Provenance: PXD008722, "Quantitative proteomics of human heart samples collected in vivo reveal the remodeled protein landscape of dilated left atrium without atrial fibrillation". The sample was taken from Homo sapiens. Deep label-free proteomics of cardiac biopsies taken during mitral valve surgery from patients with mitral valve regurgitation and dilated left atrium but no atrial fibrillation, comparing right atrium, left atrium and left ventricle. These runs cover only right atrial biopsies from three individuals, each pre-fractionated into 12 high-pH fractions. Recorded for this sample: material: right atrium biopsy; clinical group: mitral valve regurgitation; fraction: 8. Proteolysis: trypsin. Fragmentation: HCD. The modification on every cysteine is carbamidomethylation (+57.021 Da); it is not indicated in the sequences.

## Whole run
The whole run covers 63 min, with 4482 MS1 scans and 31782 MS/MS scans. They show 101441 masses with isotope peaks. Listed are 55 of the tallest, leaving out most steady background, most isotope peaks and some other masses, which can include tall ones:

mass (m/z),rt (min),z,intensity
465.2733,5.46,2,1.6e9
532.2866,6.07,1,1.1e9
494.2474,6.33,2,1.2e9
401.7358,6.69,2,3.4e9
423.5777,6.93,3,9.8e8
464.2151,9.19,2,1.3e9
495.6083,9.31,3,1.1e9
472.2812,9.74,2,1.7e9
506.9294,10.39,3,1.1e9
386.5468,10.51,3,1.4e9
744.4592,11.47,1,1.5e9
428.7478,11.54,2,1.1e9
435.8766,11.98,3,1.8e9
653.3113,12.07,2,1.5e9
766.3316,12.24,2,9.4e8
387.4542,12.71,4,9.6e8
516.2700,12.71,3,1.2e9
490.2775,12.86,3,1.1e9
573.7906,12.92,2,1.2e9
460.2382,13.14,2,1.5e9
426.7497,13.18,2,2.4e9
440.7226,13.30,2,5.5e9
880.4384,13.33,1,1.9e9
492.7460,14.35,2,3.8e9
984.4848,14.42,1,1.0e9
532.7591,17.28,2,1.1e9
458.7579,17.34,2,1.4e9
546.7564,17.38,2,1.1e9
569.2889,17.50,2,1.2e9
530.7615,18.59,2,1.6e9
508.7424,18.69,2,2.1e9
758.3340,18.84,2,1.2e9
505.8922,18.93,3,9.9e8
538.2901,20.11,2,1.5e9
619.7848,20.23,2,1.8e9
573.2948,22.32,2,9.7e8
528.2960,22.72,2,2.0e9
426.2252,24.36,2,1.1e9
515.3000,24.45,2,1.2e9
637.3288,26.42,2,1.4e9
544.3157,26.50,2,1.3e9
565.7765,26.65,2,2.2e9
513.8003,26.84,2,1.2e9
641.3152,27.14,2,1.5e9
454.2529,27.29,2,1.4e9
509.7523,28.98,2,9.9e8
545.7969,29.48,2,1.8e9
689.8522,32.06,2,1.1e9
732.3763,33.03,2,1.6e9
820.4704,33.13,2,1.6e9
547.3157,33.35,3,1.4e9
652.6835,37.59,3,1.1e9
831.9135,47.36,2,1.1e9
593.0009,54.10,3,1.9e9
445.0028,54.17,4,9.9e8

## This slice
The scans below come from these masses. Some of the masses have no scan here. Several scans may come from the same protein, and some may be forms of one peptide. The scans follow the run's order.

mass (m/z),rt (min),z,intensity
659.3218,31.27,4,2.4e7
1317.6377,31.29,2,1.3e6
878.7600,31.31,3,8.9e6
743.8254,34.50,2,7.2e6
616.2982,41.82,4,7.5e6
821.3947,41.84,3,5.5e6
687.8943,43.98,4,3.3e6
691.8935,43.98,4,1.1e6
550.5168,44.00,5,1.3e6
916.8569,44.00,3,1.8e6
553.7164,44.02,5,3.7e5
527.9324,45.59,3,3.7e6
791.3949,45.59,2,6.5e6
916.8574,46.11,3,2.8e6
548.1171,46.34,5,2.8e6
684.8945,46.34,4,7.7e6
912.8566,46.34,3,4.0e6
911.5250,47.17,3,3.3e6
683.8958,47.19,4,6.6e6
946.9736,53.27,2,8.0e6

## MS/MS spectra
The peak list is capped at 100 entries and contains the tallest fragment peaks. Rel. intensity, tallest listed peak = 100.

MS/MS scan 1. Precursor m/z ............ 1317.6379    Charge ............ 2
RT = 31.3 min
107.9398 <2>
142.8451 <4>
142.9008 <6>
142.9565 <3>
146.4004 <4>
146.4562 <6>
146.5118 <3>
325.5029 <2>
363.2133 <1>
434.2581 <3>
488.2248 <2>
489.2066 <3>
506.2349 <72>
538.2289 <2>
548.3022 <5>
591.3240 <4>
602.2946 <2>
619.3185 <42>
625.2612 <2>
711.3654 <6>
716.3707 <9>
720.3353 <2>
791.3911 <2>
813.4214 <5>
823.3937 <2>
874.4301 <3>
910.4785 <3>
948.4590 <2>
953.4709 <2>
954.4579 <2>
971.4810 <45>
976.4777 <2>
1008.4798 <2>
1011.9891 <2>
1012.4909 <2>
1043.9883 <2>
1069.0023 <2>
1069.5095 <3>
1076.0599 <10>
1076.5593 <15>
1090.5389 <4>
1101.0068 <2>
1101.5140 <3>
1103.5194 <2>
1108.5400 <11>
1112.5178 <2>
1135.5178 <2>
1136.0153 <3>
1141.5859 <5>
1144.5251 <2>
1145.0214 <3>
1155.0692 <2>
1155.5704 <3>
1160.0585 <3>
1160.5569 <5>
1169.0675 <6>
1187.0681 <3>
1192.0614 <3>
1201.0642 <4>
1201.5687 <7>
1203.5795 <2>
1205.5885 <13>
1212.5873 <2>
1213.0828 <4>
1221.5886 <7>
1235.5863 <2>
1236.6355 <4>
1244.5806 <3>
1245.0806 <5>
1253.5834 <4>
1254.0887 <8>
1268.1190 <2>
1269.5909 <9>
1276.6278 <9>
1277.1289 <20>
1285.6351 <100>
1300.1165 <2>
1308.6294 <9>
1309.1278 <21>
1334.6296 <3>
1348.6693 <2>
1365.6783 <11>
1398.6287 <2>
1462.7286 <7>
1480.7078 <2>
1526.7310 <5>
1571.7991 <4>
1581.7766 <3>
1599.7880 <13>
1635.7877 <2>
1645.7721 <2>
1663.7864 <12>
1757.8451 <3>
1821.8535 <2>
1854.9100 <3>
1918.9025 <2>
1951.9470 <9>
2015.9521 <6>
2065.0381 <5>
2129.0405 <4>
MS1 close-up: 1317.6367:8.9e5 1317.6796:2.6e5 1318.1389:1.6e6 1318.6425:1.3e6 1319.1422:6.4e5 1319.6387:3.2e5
Sequence: RSFDIPPPPM(ox)DEKHPYYNSISK
Estimated probability: 99%
Alternatives: nothing close
Source protein: Phosphoglycerate mutase 2 (PGAM2, P15259)
Annotation: y4 = 434.26, y5 = 548.30, y6 = 711.37, y7 = 874.43, y8 = 971.48, y9 = 1108.54, y10 = 1236.64, y11 = 1365.68, y12 = 1480.71, y15 = 1821.85, y16 = 1918.90, y17 = 2015.95, y17²⁺ = 1008.48, y18 = 2129.04, b4 = 506.23, b5 = 619.32, b6 = 716.37, b7 = 813.42, b8 = 910.48, b11 = 1269.59, b12 = 1398.63, b13 = 1526.73, b14 = 1663.79, b17²⁺ = 1043.99, b18²⁺ = 1101.01, b19²⁺ = 1144.53, b20²⁺ = 1201.06, b21²⁺ = 1244.58, y8-H2O = 953.47, y8-NH3 = 954.46, y9-H2O = 1090.54, y15-CH4SO = 1757.85, y16-CH4SO = 1854.91, y17-CH4SO = 1951.95, y17-CH4SO²⁺ = 976.48, y18-CH4SO = 2065.04, y20-H2O²⁺ = 1187.07, b4-H2O = 488.22, b4-NH3 = 489.21, b5-NH3 = 602.29, b11-CH4SO = 1205.59, b12-CH4SO = 1334.63, b13-CH4SO = 1462.73, b14-CH4SO = 1599.79, b14-H2O = 1645.77, b14-H2O²⁺ = 823.39, b19-H2O²⁺ = 1135.52, b19-NH3²⁺ = 1136.02, b20-H2O²⁺ = 1192.06, b21-H2O²⁺ = 1235.59, a3 = 363.21, a5 = 591.32, a14 = 1635.79, p-CH4SO²⁺ = 1285.64, p-H2O²⁺ = 1308.63, p-NH3²⁺ = 1309.13, int. PYYN = 538.23, int. PYYNS = 625.26, b18²⁺ M+1 = 1101.51, b19²⁺ M+1 = 1145.02, b20²⁺ M+1 = 1201.57, b21²⁺ M+1 = 1245.08

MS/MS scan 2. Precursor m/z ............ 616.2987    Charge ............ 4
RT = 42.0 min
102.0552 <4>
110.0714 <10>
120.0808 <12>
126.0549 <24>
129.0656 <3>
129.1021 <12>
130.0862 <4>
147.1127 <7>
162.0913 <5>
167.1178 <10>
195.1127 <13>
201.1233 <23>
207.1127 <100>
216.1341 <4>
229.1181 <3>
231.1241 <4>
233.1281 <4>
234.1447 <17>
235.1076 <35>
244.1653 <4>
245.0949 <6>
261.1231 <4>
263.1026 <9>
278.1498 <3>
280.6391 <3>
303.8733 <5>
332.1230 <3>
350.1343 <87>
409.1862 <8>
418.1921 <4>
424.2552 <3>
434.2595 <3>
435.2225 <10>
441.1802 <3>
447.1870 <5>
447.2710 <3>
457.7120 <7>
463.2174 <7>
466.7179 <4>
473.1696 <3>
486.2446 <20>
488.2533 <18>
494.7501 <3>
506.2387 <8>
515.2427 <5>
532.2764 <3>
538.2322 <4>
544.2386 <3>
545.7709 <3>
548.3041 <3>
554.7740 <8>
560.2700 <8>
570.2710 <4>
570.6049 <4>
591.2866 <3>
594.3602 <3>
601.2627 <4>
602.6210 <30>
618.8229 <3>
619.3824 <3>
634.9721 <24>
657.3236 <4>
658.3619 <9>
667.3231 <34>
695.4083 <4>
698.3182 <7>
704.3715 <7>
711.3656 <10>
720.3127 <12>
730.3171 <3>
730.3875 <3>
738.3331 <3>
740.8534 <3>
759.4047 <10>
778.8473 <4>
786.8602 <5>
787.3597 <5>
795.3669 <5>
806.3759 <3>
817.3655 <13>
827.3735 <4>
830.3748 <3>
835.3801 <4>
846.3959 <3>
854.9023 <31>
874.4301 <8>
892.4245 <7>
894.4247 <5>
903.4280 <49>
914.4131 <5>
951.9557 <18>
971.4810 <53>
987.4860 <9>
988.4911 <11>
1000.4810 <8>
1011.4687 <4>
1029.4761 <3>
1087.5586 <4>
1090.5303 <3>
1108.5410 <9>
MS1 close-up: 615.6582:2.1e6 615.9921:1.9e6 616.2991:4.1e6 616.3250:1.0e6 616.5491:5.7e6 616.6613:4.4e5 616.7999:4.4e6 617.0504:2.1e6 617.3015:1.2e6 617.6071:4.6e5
Relative to scan 1, this peptide measures about 172.10 Da lighter. The peaks in common include that scan's y4, y5, y6, y7, y8 and y9.
Sequence: SFDIPPPPMDEKHPYYNSISK
Estimated probability: 99%
Alternatives: nothing close
Source protein: Phosphoglycerate mutase 2 (PGAM2, P15259)
Annotation: y1 = 147.11, y2 = 234.14, y4 = 434.26, y5 = 548.30, y6 = 711.37, y7 = 874.43, y8 = 971.48, y8²⁺ = 486.24, y9 = 1108.54, y9²⁺ = 554.77, y10²⁺ = 618.82, y12²⁺ = 740.85, y13²⁺ = 806.38, y14²⁺ = 854.90, y14³⁺ = 570.27, y15²⁺ = 903.43, y15³⁺ = 602.62, y16²⁺ = 951.96, y16³⁺ = 634.97, y17²⁺ = 1000.48, y17³⁺ = 667.32, b2 = 235.11, b3 = 350.13, b4 = 463.22, b5 = 560.27, b6 = 657.32, y1-H2O = 129.10, y1-NH3 = 130.09, y2-H2O = 216.13, y9-H2O = 1090.53, y9-H2O²⁺ = 545.77, y14-NH3²⁺ = 846.40, y15-H2O²⁺ = 894.42, b3-H2O = 332.12, a2 = 207.11, a4 = 435.22, a5 = 532.28, int. PP-CO = 167.12, int. PP = 195.11, int. SI = 201.12, int. DI = 229.12, int. PY-CO = 233.13, int. PY = 261.12, int. FD = 263.10, int. PPMD = 441.18, int. PMDE = 473.17, int. PYYN = 538.23, int. PMDEK = 601.26, int. PPMDEK = 698.32, imm E = 102.06, imm H = 110.07, imm F = 120.08, y14³⁺ M+1 = 570.60
Probably mixed in: AGEPVHIPADVTGLPM(ox)PK, 3+, precursor 615.66. Ions: b2 = 129.07, y2 = 244.17, y4 = 488.25, b6 = 591.29, y6 = 658.36, b7 = 704.37, y7 = 759.40, b10 = 987.49

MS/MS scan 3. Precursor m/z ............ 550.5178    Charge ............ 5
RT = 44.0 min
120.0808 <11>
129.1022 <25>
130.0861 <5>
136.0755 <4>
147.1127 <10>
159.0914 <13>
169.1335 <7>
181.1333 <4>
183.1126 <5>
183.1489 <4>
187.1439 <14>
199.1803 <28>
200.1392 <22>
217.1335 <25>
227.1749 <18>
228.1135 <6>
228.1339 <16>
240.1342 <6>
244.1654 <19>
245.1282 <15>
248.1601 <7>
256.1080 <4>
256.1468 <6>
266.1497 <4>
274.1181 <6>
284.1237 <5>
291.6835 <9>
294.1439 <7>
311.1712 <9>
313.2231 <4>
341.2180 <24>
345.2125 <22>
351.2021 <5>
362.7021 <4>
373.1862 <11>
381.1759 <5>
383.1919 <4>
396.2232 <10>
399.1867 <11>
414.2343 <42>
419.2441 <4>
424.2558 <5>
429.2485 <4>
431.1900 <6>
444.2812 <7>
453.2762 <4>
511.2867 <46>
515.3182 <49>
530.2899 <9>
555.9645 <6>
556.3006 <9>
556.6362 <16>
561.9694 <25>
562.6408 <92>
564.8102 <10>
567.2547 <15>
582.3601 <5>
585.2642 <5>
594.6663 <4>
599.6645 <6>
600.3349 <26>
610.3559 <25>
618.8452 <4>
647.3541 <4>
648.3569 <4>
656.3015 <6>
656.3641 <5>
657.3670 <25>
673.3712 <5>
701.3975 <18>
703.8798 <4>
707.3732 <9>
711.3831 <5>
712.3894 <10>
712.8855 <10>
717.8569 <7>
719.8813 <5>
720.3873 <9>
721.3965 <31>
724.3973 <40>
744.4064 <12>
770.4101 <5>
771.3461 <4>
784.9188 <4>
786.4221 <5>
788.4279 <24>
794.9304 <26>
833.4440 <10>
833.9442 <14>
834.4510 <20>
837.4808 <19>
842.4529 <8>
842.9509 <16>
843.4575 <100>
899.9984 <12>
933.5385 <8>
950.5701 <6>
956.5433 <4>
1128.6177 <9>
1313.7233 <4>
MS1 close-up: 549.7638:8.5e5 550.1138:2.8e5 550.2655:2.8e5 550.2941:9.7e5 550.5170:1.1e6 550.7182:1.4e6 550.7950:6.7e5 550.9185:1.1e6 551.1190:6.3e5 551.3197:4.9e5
Sequence: KVGEPVNLLIPFQGKPRPQVTW(ox)TK
Estimated probability: 50%
Alternatives: KVGEPVNLLIPFQGKP(ox)RPQVTWTK - 10%; KVGEPVNLLIPFQGKPRP(ox)QVTWTK - 10%; none of these - 30%
The fragments leave the site open.
Source protein: Myosin-binding protein C, cardiac-type (MYBPC3, Q14896), if the peptide is right
Annotation (top candidate): y1 = 147.11, y2 = 248.16, y9 = 1128.62, y9²⁺ = 564.81, y11 = 1313.72, y11²⁺ = 657.37, y12²⁺ = 721.40, y13²⁺ = 794.93, y13³⁺ = 530.29, y14²⁺ = 843.46, y14³⁺ = 562.64, y15²⁺ = 900.00, y15³⁺ = 600.33, y16²⁺ = 956.54, b4 = 414.23, b5 = 511.29, b5²⁺ = 256.15, b6 = 610.36, b7 = 724.40, b7²⁺ = 362.70, b8 = 837.48, b8²⁺ = 419.24, b9 = 950.57, y1-H2O = 129.10, y1-NH3 = 130.09, y9-NH3²⁺ = 556.30, y11-H2O²⁺ = 648.36, y12-H2O²⁺ = 712.39, y12-NH3²⁺ = 712.89, y13-NH3²⁺ = 786.42, y14-H2O²⁺ = 834.45, b4-H2O = 396.22, b7-NH3 = 707.37, b9-NH3 = 933.54, a6 = 582.36, int. LL-CO = 199.18, int. NL-CO = 200.14, int. PF-CO = 217.13, int. LL = 227.17, int. NL = 228.13, int. PF = 245.13, int. GEP = 284.12, int. PVN = 311.17, int. NLL = 341.22, int. PFQ = 373.19, int. VGEP = 383.19, int. PVNL = 424.26, imm F = 120.08, imm W = 159.09

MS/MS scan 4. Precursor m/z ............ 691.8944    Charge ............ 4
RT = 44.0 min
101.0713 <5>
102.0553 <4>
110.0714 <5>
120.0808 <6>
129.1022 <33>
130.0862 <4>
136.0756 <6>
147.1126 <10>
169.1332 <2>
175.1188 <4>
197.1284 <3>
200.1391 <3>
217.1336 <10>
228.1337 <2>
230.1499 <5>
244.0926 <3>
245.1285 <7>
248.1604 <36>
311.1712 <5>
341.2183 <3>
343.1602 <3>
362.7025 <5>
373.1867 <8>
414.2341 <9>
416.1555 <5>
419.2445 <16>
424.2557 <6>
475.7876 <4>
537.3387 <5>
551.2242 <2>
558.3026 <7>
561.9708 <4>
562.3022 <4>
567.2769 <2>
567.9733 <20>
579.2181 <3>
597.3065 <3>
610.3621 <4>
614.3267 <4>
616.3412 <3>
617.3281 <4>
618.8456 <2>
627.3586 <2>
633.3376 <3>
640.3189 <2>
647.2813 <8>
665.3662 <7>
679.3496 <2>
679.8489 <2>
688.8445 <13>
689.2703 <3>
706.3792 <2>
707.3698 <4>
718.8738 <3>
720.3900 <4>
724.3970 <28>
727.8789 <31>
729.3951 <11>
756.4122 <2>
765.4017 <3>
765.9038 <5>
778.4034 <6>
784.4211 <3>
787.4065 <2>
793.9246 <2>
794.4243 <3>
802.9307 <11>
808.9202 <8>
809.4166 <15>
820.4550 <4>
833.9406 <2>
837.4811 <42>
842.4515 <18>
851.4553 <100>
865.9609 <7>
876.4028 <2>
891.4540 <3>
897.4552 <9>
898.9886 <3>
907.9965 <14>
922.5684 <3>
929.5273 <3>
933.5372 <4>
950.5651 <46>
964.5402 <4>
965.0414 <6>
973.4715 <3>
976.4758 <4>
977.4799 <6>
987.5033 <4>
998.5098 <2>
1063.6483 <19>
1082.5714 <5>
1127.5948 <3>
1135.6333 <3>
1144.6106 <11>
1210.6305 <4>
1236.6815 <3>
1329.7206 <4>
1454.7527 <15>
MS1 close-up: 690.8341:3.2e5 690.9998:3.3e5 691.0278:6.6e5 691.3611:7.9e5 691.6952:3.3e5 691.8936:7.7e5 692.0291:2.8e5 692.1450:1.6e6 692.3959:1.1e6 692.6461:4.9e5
Sequence: KVGEPVNLLIPFQGKPRPQVTW(diox)TK
Estimated probability: 85%
Alternatives: none of these - 15%
Source protein: Myosin-binding protein C, cardiac-type (MYBPC3, Q14896)
Annotation: y1 = 147.11, y2 = 248.16, y4 = 567.28, y7 = 891.45, y9 = 1144.61, y11 = 1329.72, y11²⁺ = 665.37, y12²⁺ = 729.40, y13²⁺ = 802.93, y14²⁺ = 851.46, y14³⁺ = 567.97, y15²⁺ = 908.00, y16²⁺ = 964.54, b4 = 414.23, b7 = 724.40, b7²⁺ = 362.70, b8 = 837.48, b8²⁺ = 419.24, b9 = 950.57, b9²⁺ = 475.79, b10 = 1063.65, y1-H2O = 129.10, y1-NH3 = 130.09, y2-H2O = 230.15, y12-H2O²⁺ = 720.39, y13-H2O²⁺ = 793.92, y14-H2O²⁺ = 842.45, y15-H2O²⁺ = 898.99, b7-NH3 = 707.37, b8-NH3 = 820.46, b9-NH3 = 933.54, a9 = 922.57, int. PV-CO = 169.13, int. PV = 197.13, int. NL-CO = 200.14, int. PF-CO = 217.13, int. NL = 228.13, int. PF = 245.13, int. PVN = 311.17, int. NLL = 341.22, int. PFQ = 373.19, int. PVNL = 424.26, int. PVNLL = 537.34, int. PFQGK = 558.30, imm Q = 101.07, imm E = 102.06, imm F = 120.08, y13-H2O²⁺ M+1 = 794.42, y16²⁺ M+1 = 965.04

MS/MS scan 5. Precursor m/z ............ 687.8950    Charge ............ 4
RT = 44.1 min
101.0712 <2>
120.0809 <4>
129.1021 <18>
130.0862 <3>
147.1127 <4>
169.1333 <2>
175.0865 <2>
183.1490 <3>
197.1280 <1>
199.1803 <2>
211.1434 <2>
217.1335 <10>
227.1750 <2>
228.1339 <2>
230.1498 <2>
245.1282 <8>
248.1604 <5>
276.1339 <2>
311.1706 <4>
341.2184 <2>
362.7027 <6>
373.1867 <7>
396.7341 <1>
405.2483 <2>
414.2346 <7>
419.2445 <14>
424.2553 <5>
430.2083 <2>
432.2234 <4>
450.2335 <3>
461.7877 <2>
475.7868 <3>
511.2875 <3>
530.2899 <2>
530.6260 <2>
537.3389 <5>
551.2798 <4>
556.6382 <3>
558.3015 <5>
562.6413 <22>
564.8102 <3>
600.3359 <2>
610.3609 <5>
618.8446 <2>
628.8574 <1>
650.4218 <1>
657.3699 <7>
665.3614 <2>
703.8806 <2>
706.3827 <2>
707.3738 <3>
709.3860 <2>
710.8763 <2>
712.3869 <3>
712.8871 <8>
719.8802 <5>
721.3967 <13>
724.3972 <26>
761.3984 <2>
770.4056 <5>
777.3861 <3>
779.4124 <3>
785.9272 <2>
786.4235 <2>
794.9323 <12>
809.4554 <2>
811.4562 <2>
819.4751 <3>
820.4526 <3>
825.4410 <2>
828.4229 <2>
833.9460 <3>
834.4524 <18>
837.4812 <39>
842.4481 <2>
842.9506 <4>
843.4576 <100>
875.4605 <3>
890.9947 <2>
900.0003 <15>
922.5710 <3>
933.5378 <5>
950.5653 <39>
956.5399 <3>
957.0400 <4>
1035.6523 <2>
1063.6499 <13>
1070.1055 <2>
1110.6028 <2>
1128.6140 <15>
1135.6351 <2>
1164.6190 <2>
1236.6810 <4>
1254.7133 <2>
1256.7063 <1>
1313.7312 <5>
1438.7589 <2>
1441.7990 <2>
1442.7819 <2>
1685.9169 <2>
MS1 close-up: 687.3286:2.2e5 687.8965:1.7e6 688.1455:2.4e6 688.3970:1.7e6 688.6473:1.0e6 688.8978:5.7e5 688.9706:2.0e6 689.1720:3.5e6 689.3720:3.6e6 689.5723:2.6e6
Relative to scan 4, this peptide measures about 16.00 Da lighter. Recurring here: scan 4's b7²⁺, b8, b8²⁺, b9, b9²⁺, b10, y1 and y2. Moved by the same mass, divided by the ion's charge: that scan's y4 to 551.28, y7 to 875.46, y9 to 1128.61, y11 to 1313.73, y11²⁺ to 657.37.
Sequence: KVGEPVNLLIPFQGKPRPQVTW(ox)TK
Estimated probability: 90%
Alternatives: nothing close
Source protein: Myosin-binding protein C, cardiac-type (MYBPC3, Q14896)
Annotation: y1 = 147.11, y2 = 248.16, y3 = 450.23, y4 = 551.28, y7 = 875.46, y9 = 1128.61, y9²⁺ = 564.81, y10 = 1256.71, y10²⁺ = 628.86, y11 = 1313.73, y11²⁺ = 657.37, y12 = 1441.80, y12²⁺ = 721.40, y13²⁺ = 794.93, y13³⁺ = 530.29, y14 = 1685.92, y14²⁺ = 843.46, y14³⁺ = 562.64, y15²⁺ = 900.00, y15³⁺ = 600.34, y16²⁺ = 956.54, y18²⁺ = 1070.11, b4 = 414.23, b5 = 511.29, b6 = 610.36, b7 = 724.40, b7²⁺ = 362.70, b8 = 837.48, b8²⁺ = 419.24, b9 = 950.57, b9²⁺ = 475.79, b10 = 1063.65, y1-H2O = 129.10, y1-NH3 = 130.09, y2-H2O = 230.15, y3-H2O = 432.22, y9-H2O = 1110.60, y12-H2O²⁺ = 712.39, y12-NH3²⁺ = 712.89, y13-H2O²⁺ = 785.93, y13-NH3²⁺ = 786.42, y14-H2O²⁺ = 834.45, y15-H2O²⁺ = 890.99, b2-NH3 = 211.14, b7-H2O = 706.38, b7-NH3 = 707.37, b8-H2O = 819.48, b8-NH3 = 820.45, b9-NH3 = 933.54, a9 = 922.57, a10 = 1035.65, int. PV-CO = 169.13, int. PV = 197.13, int. LL-CO = 199.18, int. PF-CO = 217.13, int. LL = 227.18, int. NL = 228.13, int. PF = 245.13, int. FQ = 276.13, int. PVN = 311.17, int. NLL = 341.22, int. PFQ = 373.19, int. PVNL = 424.26, int. PFQG = 430.21, int. PVNLL = 537.34, int. PFQGK = 558.30, int. PVNLLI = 650.42, imm Q = 101.07, imm F = 120.08, y13³⁺ M+1 = 530.63, y16²⁺ M+1 = 957.04

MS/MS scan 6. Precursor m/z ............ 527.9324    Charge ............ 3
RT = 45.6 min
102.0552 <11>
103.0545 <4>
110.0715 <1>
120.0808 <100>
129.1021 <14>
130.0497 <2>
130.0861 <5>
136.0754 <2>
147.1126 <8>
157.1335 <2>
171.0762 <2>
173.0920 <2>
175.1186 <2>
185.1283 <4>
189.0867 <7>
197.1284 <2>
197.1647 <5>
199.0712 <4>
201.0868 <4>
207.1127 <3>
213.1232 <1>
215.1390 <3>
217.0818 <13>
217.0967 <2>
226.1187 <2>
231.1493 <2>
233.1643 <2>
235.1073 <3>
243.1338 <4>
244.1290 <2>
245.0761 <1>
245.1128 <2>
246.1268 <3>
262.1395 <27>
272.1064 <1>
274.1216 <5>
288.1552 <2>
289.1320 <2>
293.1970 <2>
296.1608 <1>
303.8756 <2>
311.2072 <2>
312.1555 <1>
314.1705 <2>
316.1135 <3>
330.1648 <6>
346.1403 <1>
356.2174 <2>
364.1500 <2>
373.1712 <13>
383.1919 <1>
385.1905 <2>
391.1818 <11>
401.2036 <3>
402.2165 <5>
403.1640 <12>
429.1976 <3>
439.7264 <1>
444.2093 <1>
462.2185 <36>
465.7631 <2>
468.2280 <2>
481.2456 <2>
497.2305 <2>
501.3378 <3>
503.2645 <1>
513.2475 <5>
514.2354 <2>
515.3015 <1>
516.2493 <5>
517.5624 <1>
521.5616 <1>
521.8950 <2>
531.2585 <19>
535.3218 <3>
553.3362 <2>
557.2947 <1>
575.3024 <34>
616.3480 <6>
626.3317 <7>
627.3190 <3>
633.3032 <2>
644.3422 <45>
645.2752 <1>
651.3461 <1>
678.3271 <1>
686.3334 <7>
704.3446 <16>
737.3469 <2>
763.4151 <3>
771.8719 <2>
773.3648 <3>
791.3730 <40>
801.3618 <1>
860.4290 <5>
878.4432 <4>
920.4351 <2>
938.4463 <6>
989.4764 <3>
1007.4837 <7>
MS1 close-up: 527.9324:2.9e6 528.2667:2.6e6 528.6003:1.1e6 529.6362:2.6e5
Sequence: KCLELFSELAEDK
Estimated probability: 99%
Alternatives: nothing close
Source protein: Heat shock protein HSP 90-beta (HSP90AB1, P08238)
Annotation: y1 = 147.11, y2 = 262.14, y3 = 391.18, y4 = 462.22, y5 = 575.30, y5²⁺ = 288.16, y6 = 704.34, y7 = 791.37, y8 = 938.45, b2 = 289.13, b3 = 402.22, b4 = 531.26, b5 = 644.34, b7 = 878.44, b7²⁺ = 439.73, b8 = 1007.48, y1-H2O = 129.10, y1-NH3 = 130.09, y2-H2O = 244.13, y2-NH3 = 245.11, y3-H2O = 373.17, y4-H2O = 444.21, y5-H2O = 557.29, y6-H2O = 686.33, y7-H2O = 773.36, y8-H2O = 920.44, b2-NH3 = 272.11, b3-NH3 = 385.19, b4-H2O = 513.25, b4-NH3 = 514.24, b5-H2O = 626.33, b5-NH3 = 627.32, b7-H2O = 860.43, b8-H2O = 989.48, a4 = 503.26, a5 = 616.35, int. LA-CO = 157.13, int. AE-CO = 173.09, int. LA = 185.13, int. SE-CO = 189.09, int. SE-H2O = 199.07, int. AE = 201.09, int. FS-CO = 207.11, int. LE-CO = 215.14, int. SE = 217.08, int. FS-H2O = 217.10, int. FS = 235.11, int. LE = 243.13, int. ED = 245.08, int. CL-CO = 246.13, int. CL = 274.12, int. ELA-H2O = 296.16, int. SEL-H2O = 312.16, int. ELA = 314.17, int. AED = 316.11, int. SEL = 330.16, int. FSE-H2O = 346.14, int. LEL = 356.22, int. FSE = 364.15, int. SELA = 401.20, int. CLE = 403.16, int. LAED = 429.20, int. CLEL = 516.25, imm E = 102.06, imm F = 120.08

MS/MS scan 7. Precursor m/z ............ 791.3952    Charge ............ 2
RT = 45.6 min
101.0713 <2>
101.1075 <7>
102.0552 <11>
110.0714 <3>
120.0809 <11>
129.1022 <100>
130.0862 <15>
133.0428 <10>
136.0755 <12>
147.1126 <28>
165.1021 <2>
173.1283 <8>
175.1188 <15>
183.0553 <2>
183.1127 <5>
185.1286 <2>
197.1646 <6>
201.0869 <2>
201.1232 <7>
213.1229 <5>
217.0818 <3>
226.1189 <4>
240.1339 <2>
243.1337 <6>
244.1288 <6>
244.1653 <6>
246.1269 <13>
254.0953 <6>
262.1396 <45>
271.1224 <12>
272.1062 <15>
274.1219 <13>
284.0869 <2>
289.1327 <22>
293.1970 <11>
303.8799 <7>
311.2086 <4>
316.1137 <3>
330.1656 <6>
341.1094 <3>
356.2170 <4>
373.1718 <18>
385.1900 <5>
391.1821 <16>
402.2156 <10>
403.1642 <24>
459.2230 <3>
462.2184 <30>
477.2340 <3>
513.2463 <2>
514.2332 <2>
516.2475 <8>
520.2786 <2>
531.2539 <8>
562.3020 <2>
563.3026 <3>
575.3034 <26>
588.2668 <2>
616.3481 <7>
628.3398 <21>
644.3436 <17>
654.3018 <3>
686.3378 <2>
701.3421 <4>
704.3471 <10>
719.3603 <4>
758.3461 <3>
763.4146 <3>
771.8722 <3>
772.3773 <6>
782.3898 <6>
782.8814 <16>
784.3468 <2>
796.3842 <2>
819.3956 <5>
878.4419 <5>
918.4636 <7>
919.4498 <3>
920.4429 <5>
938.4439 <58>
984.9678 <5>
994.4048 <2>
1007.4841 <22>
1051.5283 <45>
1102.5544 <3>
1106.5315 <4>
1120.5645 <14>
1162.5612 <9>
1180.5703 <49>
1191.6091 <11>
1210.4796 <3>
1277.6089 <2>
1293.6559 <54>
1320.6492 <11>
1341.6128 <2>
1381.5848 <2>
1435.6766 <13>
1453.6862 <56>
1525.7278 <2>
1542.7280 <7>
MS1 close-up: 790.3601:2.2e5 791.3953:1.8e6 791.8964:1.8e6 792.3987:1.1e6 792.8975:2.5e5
Same neutral mass as scan 6, in a different charge state and at about the same time. Shared peaks include scan 6's b8, y1, y2, y3, y4, y5, y6 and y8.
Sequence: KCLELFSELAEDK
Estimated probability: 99%
Alternatives: nothing close
Source protein: Heat shock protein HSP 90-beta (HSP90AB1, P08238)
Annotation: y1 = 147.11, y2 = 262.14, y3 = 391.18, y4 = 462.22, y5 = 575.30, y6 = 704.35, y8 = 938.44, y9 = 1051.53, y10 = 1180.57, y11 = 1293.66, y12 = 1453.69, b2 = 289.13, b3 = 402.22, b4 = 531.25, b5 = 644.34, b7 = 878.44, b8 = 1007.48, b9 = 1120.56, b10 = 1191.61, b11 = 1320.65, b12 = 1435.68, y1-H2O = 129.10, y1-NH3 = 130.09, y2-H2O = 244.13, y3-H2O = 373.17, y6-H2O = 686.34, y8-H2O = 920.44, y10-H2O = 1162.56, b2-H2O = 271.12, b2-NH3 = 272.11, b3-NH3 = 385.19, b4-H2O = 513.25, b4-NH3 = 514.23, b9-H2O = 1102.55, a1 = 101.11, a5 = 616.35, p-H2O²⁺ = 782.39, p-NH3²⁺ = 782.88, int. LA = 185.13, int. AE = 201.09, int. SE = 217.08, int. LE = 243.13, int. CL-CO = 246.13, int. CL = 274.12, int. AED = 316.11, int. SEL = 330.17, int. LEL = 356.22, int. CLE = 403.16, int. ELFS = 477.23, int. CLEL = 516.25, imm E = 102.06, imm F = 120.08, imm C(cam) = 133.04

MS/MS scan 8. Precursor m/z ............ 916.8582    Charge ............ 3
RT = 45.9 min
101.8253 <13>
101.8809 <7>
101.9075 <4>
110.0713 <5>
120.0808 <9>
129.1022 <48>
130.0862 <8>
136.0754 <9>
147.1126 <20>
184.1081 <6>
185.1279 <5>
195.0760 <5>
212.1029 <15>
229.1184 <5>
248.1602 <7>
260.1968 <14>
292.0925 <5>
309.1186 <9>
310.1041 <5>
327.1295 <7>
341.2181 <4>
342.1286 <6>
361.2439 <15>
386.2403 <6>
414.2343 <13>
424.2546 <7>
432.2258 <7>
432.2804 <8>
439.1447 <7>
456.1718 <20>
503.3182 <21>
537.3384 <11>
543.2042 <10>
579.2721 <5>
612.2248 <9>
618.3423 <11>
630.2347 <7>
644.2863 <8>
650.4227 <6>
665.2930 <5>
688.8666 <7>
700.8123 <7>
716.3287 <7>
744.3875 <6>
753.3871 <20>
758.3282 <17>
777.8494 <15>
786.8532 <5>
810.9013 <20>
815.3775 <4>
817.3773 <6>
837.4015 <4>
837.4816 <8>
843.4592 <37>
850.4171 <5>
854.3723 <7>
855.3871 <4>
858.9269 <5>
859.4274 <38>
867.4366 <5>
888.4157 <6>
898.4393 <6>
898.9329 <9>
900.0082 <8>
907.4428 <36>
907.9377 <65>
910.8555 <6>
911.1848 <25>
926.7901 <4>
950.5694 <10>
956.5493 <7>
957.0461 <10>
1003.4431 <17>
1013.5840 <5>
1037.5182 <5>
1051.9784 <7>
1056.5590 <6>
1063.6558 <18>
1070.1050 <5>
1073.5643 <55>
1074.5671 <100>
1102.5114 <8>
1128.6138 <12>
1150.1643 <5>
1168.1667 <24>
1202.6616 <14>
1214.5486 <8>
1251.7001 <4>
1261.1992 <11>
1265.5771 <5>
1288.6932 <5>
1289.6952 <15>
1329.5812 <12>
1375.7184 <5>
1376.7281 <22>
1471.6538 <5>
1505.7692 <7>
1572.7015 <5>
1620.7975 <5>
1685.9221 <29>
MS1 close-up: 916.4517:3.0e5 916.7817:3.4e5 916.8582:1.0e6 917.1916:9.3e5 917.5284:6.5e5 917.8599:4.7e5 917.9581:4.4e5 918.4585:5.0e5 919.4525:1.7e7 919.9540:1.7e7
Sequence: KVGEPVNLLIPFQGKPRPQVTW(ox)TK
Estimated probability: 40%
Alternatives: none of these - 60%
Source protein: Myosin-binding protein C, cardiac-type (MYBPC3, Q14896), if the peptide is right
Annotation: y1 = 147.11, y2 = 248.16, y9 = 1128.61, y14 = 1685.92, y14²⁺ = 843.46, y15²⁺ = 900.01, y16²⁺ = 956.55, y18²⁺ = 1070.11, y20²⁺ = 1168.17, y22²⁺ = 1261.20, b4 = 414.23, b8 = 837.48, b9 = 950.57, b10 = 1063.66, b21²⁺ = 1150.16, y1-H2O = 129.10, y1-NH3 = 130.09, y3-H2O = 432.23, a4 = 386.24, p-H2O³⁺ = 910.86, p-NH3³⁺ = 911.18, int. NLL = 341.22, int. PVNL = 424.25, int. PVNLL = 537.34, int. PVNLLI = 650.42, imm F = 120.08, y16²⁺ M+1 = 957.05

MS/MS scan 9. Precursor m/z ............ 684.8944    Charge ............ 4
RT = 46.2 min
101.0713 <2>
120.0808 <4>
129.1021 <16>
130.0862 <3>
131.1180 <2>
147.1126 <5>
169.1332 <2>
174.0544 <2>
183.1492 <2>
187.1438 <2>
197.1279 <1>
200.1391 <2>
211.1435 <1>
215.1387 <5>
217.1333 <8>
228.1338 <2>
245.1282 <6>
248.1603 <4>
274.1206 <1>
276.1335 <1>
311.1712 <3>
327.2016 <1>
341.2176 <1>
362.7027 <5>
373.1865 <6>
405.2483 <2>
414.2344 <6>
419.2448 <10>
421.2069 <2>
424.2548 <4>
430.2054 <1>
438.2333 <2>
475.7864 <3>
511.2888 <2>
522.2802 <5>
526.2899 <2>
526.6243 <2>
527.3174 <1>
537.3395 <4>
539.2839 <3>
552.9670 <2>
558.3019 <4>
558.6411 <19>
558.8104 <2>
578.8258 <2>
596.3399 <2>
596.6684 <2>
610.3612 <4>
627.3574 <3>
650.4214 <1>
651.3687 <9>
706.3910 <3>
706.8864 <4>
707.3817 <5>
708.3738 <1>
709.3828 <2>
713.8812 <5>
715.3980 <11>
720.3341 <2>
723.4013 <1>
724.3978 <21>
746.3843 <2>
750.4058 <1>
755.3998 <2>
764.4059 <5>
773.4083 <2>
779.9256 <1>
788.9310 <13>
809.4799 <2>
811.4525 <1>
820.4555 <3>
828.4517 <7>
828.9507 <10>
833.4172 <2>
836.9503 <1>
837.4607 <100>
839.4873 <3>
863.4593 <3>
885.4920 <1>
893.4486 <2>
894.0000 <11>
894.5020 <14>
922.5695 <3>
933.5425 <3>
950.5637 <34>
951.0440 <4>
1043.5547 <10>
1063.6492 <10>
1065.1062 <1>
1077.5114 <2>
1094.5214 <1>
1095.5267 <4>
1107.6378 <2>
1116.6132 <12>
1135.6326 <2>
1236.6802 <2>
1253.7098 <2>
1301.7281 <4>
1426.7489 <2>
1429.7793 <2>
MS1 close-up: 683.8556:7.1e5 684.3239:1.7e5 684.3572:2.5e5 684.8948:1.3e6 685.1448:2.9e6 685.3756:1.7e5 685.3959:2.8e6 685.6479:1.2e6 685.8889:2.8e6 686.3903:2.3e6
Relative to scan 5, the neutral mass is about 12.00 Da lighter. The peaks in common include that scan's b7, b7²⁺, b8²⁺, b9, b9²⁺, b10, y1 and y2. Shifted by that mass, divided by the ion's charge: scan 5's y3 to 438.23, y4 to 539.28, y7 to 863.46, y9 to 1116.61, y9²⁺ to 558.81.
Sequence: KVGEPVNLLIPFQGKPRPQVTW(kyn)TK
Estimated probability: 90%
Alternatives: nothing close
Source protein: Myosin-binding protein C, cardiac-type (MYBPC3, Q14896)
Annotation: y1 = 147.11, y2 = 248.16, y3 = 438.23, y4 = 539.28, y7 = 863.46, y9 = 1116.61, y9²⁺ = 558.81, y11 = 1301.73, y11²⁺ = 651.37, y12 = 1429.78, y12²⁺ = 715.40, y13²⁺ = 788.93, y13³⁺ = 526.29, y14²⁺ = 837.46, y14³⁺ = 558.64, y15²⁺ = 894.00, y15³⁺ = 596.34, b4 = 414.23, b5 = 511.29, b6 = 610.36, b7 = 724.40, b7²⁺ = 362.70, b8²⁺ = 419.24, b9 = 950.56, b9²⁺ = 475.79, b10 = 1063.65, y1-H2O = 129.10, y1-NH3 = 130.09, y3-NH3 = 421.21, y12-NH3²⁺ = 706.89, y13-H2O²⁺ = 779.93, y14-H2O²⁺ = 828.45, y14-NH3²⁺ = 828.95, y15-NH3²⁺ = 885.49, b2-NH3 = 211.14, b7-H2O = 706.39, b8-NH3 = 820.46, b9-NH3 = 933.54, b22-NH3²⁺ = 1236.68, a9 = 922.57, int. PV-CO = 169.13, int. PV = 197.13, int. NL-CO = 200.14, int. PF-CO = 217.13, int. NL = 228.13, int. PF = 245.13, int. FQ = 276.13, int. PVN = 311.17, int. VNL = 327.20, int. NLL = 341.22, int. PFQ = 373.19, int. PVNL = 424.25, int. PFQG = 430.21, int. PVNLL = 537.34, int. PFQGK = 558.30, int. PVNLLI = 650.42, imm Q = 101.07, imm F = 120.08, y13³⁺ M+1 = 526.62, y12-NH3²⁺ M+1 = 707.38, y15²⁺ M+1 = 894.50

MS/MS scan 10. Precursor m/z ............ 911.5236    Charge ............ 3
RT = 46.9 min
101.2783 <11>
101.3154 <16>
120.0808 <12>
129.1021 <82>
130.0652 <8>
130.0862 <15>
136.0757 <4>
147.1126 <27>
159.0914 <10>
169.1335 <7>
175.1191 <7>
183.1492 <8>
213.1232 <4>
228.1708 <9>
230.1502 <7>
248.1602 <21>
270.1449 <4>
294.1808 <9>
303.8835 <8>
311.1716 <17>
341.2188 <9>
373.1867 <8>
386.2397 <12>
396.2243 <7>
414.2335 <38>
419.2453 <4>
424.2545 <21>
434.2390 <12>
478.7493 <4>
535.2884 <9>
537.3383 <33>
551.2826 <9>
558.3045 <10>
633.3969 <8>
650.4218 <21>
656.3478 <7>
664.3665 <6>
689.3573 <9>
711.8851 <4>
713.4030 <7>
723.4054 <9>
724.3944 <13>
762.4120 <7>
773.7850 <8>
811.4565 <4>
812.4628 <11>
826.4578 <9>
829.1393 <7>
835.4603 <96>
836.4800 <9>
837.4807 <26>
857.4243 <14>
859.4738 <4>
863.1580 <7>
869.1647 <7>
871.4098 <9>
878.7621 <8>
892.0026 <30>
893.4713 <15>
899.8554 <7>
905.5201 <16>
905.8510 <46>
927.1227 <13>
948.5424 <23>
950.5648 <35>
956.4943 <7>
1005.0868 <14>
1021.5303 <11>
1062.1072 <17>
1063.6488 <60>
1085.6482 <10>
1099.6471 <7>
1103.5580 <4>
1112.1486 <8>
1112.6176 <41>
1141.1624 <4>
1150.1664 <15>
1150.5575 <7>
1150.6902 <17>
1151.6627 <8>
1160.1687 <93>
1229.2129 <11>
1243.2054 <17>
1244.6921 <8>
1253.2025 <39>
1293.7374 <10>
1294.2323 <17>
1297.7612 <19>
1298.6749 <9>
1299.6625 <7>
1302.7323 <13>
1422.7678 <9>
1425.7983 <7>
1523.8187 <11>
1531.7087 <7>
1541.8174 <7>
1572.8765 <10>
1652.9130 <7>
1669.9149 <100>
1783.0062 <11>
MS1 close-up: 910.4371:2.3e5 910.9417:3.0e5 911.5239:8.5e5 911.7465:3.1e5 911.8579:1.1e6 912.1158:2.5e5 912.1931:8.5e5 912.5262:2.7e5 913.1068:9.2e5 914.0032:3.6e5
Compared with scan 9, the neutral mass is about 4.00 Da lighter. Shared peaks include that scan's b4, b7, b8²⁺, b9, b10, y1 and y2. Shifted by that mass: scan 9's y3 to 434.24, y4 to 535.29, y7 to 859.47, y9 to 1112.62, y12 to 1425.80.
Sequence: KVGEPVNLLIPFQGKPRPQVTWTK
Estimated probability: 99%
Alternatives: nothing close
Source protein: Myosin-binding protein C, cardiac-type (MYBPC3, Q14896)
Annotation: y1 = 147.11, y2 = 248.16, y3 = 434.24, y4 = 535.29, y6 = 762.41, y7 = 859.47, y9 = 1112.62, y12 = 1425.80, y12²⁺ = 713.40, y13 = 1572.88, y14 = 1669.91, y14²⁺ = 835.46, y15 = 1783.01, y15²⁺ = 892.00, y16²⁺ = 948.54, y17²⁺ = 1005.09, y18²⁺ = 1062.11, y20²⁺ = 1160.17, y22²⁺ = 1253.20, y23²⁺ = 1302.73, b2 = 228.17, b4 = 414.23, b7 = 724.39, b8 = 837.48, b8²⁺ = 419.25, b9 = 950.56, b10 = 1063.65, b20²⁺ = 1099.65, b21²⁺ = 1150.17, b22²⁺ = 1243.21, b23²⁺ = 1293.74, y1-H2O = 129.10, y1-NH3 = 130.09, y2-H2O = 230.15, y14-H2O²⁺ = 826.46, y20-NH3²⁺ = 1151.66, y22-NH3²⁺ = 1244.69, y23-NH3²⁺ = 1294.23, b4-H2O = 396.22, b21-H2O²⁺ = 1141.16, a4 = 386.24, p-H2O³⁺ = 905.52, p-NH3³⁺ = 905.85, int. PVN = 311.17, int. NLL = 341.22, int. PFQ = 373.19, int. PVNL = 424.25, int. PVNLL = 537.34, int. PFQGK = 558.30, int. PVNLLI = 650.42, imm F = 120.08, imm W = 159.09

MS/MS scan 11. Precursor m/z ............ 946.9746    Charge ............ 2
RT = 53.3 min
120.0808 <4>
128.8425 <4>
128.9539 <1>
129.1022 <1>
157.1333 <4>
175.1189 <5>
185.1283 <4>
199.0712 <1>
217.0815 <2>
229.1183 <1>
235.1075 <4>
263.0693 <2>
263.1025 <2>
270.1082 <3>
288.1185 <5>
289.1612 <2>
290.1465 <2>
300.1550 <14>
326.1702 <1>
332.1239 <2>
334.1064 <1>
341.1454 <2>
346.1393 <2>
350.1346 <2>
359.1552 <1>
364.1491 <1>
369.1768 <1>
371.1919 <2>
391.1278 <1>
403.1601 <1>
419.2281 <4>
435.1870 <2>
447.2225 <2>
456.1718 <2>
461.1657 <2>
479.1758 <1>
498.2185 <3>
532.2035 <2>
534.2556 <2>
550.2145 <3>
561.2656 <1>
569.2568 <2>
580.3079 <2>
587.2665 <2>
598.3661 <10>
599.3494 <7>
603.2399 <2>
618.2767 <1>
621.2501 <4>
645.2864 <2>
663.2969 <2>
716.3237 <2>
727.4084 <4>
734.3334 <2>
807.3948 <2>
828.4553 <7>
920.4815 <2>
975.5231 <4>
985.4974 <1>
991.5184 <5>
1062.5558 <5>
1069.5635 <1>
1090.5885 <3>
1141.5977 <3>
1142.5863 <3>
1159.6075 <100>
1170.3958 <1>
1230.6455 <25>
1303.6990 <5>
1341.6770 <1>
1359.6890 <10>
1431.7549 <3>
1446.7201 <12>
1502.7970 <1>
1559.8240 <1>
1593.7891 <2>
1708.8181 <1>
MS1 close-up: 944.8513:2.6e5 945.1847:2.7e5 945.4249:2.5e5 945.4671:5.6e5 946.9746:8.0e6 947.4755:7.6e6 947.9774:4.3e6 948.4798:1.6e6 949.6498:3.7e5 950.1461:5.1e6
Sequence: ALDFSEAPSFTQPLVN(deam)R
Estimated probability: 55%
Alternatives: ALDFSEAPSFTQ(deam)PLVNR - 40%
The fragments leave the site open.
Source protein: Myosin-binding protein C, cardiac-type (MYBPC3, Q14896)
Annotation (top candidate): y1 = 175.12, y2 = 290.15, y5 = 599.35, y6 = 727.41, y7 = 828.46, y8 = 975.52, y9 = 1062.56, y10 = 1159.61, y10²⁺ = 580.31, y11 = 1230.65, y12 = 1359.69, y13 = 1446.72, y14 = 1593.79, y15 = 1708.82, b2 = 185.13, b3 = 300.16, b4 = 447.22, b5 = 534.26, b6 = 663.30, b7 = 734.33, y10-H2O = 1141.60, y10-NH3 = 1142.59, y12-H2O = 1341.68, b6-H2O = 645.29, b7-H2O = 716.32, a2 = 157.13, a4 = 419.23, int. SE-H2O = 199.07, int. SE = 217.08, int. LD = 229.12, int. FS = 235.11, int. DF = 263.10, int. SEA-H2O = 270.11, int. SEA = 288.12, int. DFS-H2O = 332.12, int. FSE-H2O = 346.14, int. DFS = 350.13, int. FSE = 364.15, int. FSEA = 435.19, int. DFSE = 479.18, int. PSFTQ = 561.27, imm F = 120.08

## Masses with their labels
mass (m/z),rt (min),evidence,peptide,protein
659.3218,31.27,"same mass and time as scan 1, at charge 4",RSFDIPPPPM(ox)DEKHPYYNSISK,PGAM2
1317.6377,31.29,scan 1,RSFDIPPPPM(ox)DEKHPYYNSISK,PGAM2
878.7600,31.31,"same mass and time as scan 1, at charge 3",RSFDIPPPPM(ox)DEKHPYYNSISK,PGAM2
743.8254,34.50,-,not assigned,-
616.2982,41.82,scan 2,SFDIPPPPMDEKHPYYNSISK,PGAM2
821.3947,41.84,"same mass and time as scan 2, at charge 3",SFDIPPPPMDEKHPYYNSISK,PGAM2
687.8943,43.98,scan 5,KVGEPVNLLIPFQGKPRPQVTW(ox)TK,MYBPC3
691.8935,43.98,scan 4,KVGEPVNLLIPFQGKPRPQVTW(diox)TK,MYBPC3
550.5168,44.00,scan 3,KVGEPVNLLIPFQGKPRPQVTW(ox)TK (uncertain),"MYBPC3, if the peptide is right"
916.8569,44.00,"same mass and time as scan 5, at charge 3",KVGEPVNLLIPFQGKPRPQVTW(ox)TK,MYBPC3
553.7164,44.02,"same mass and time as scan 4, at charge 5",KVGEPVNLLIPFQGKPRPQVTW(diox)TK,MYBPC3
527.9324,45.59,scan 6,KCLELFSELAEDK,HSP90AB1
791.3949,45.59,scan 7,KCLELFSELAEDK,HSP90AB1
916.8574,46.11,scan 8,KVGEPVNLLIPFQGKPRPQVTW(ox)TK (only a guess),"MYBPC3, if the peptide is right"
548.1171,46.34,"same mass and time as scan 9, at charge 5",KVGEPVNLLIPFQGKPRPQVTW(kyn)TK,MYBPC3
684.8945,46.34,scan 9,KVGEPVNLLIPFQGKPRPQVTW(kyn)TK,MYBPC3
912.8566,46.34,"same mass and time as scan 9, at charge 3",KVGEPVNLLIPFQGKPRPQVTW(kyn)TK,MYBPC3
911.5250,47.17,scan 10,KVGEPVNLLIPFQGKPRPQVTWTK,MYBPC3
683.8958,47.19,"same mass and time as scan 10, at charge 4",KVGEPVNLLIPFQGKPRPQVTWTK,MYBPC3
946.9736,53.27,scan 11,ALDFSEAPSFTQPLVN(deam)R (site uncertain),MYBPC3

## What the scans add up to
- Scans 1 and 2: 2 peptides of Phosphoglycerate mutase 2 (PGAM2, P15259). These scans cover residues 117-138 of its 253 residues.
- Scans 4, 5, 9, 10 and 11: 2 peptides of Myosin-binding protein C, cardiac-type (MYBPC3, Q14896). These scans cover residues 986-1009 and 1174-1190 of its 1274 residues. Scans 3 and 8 may belong here too.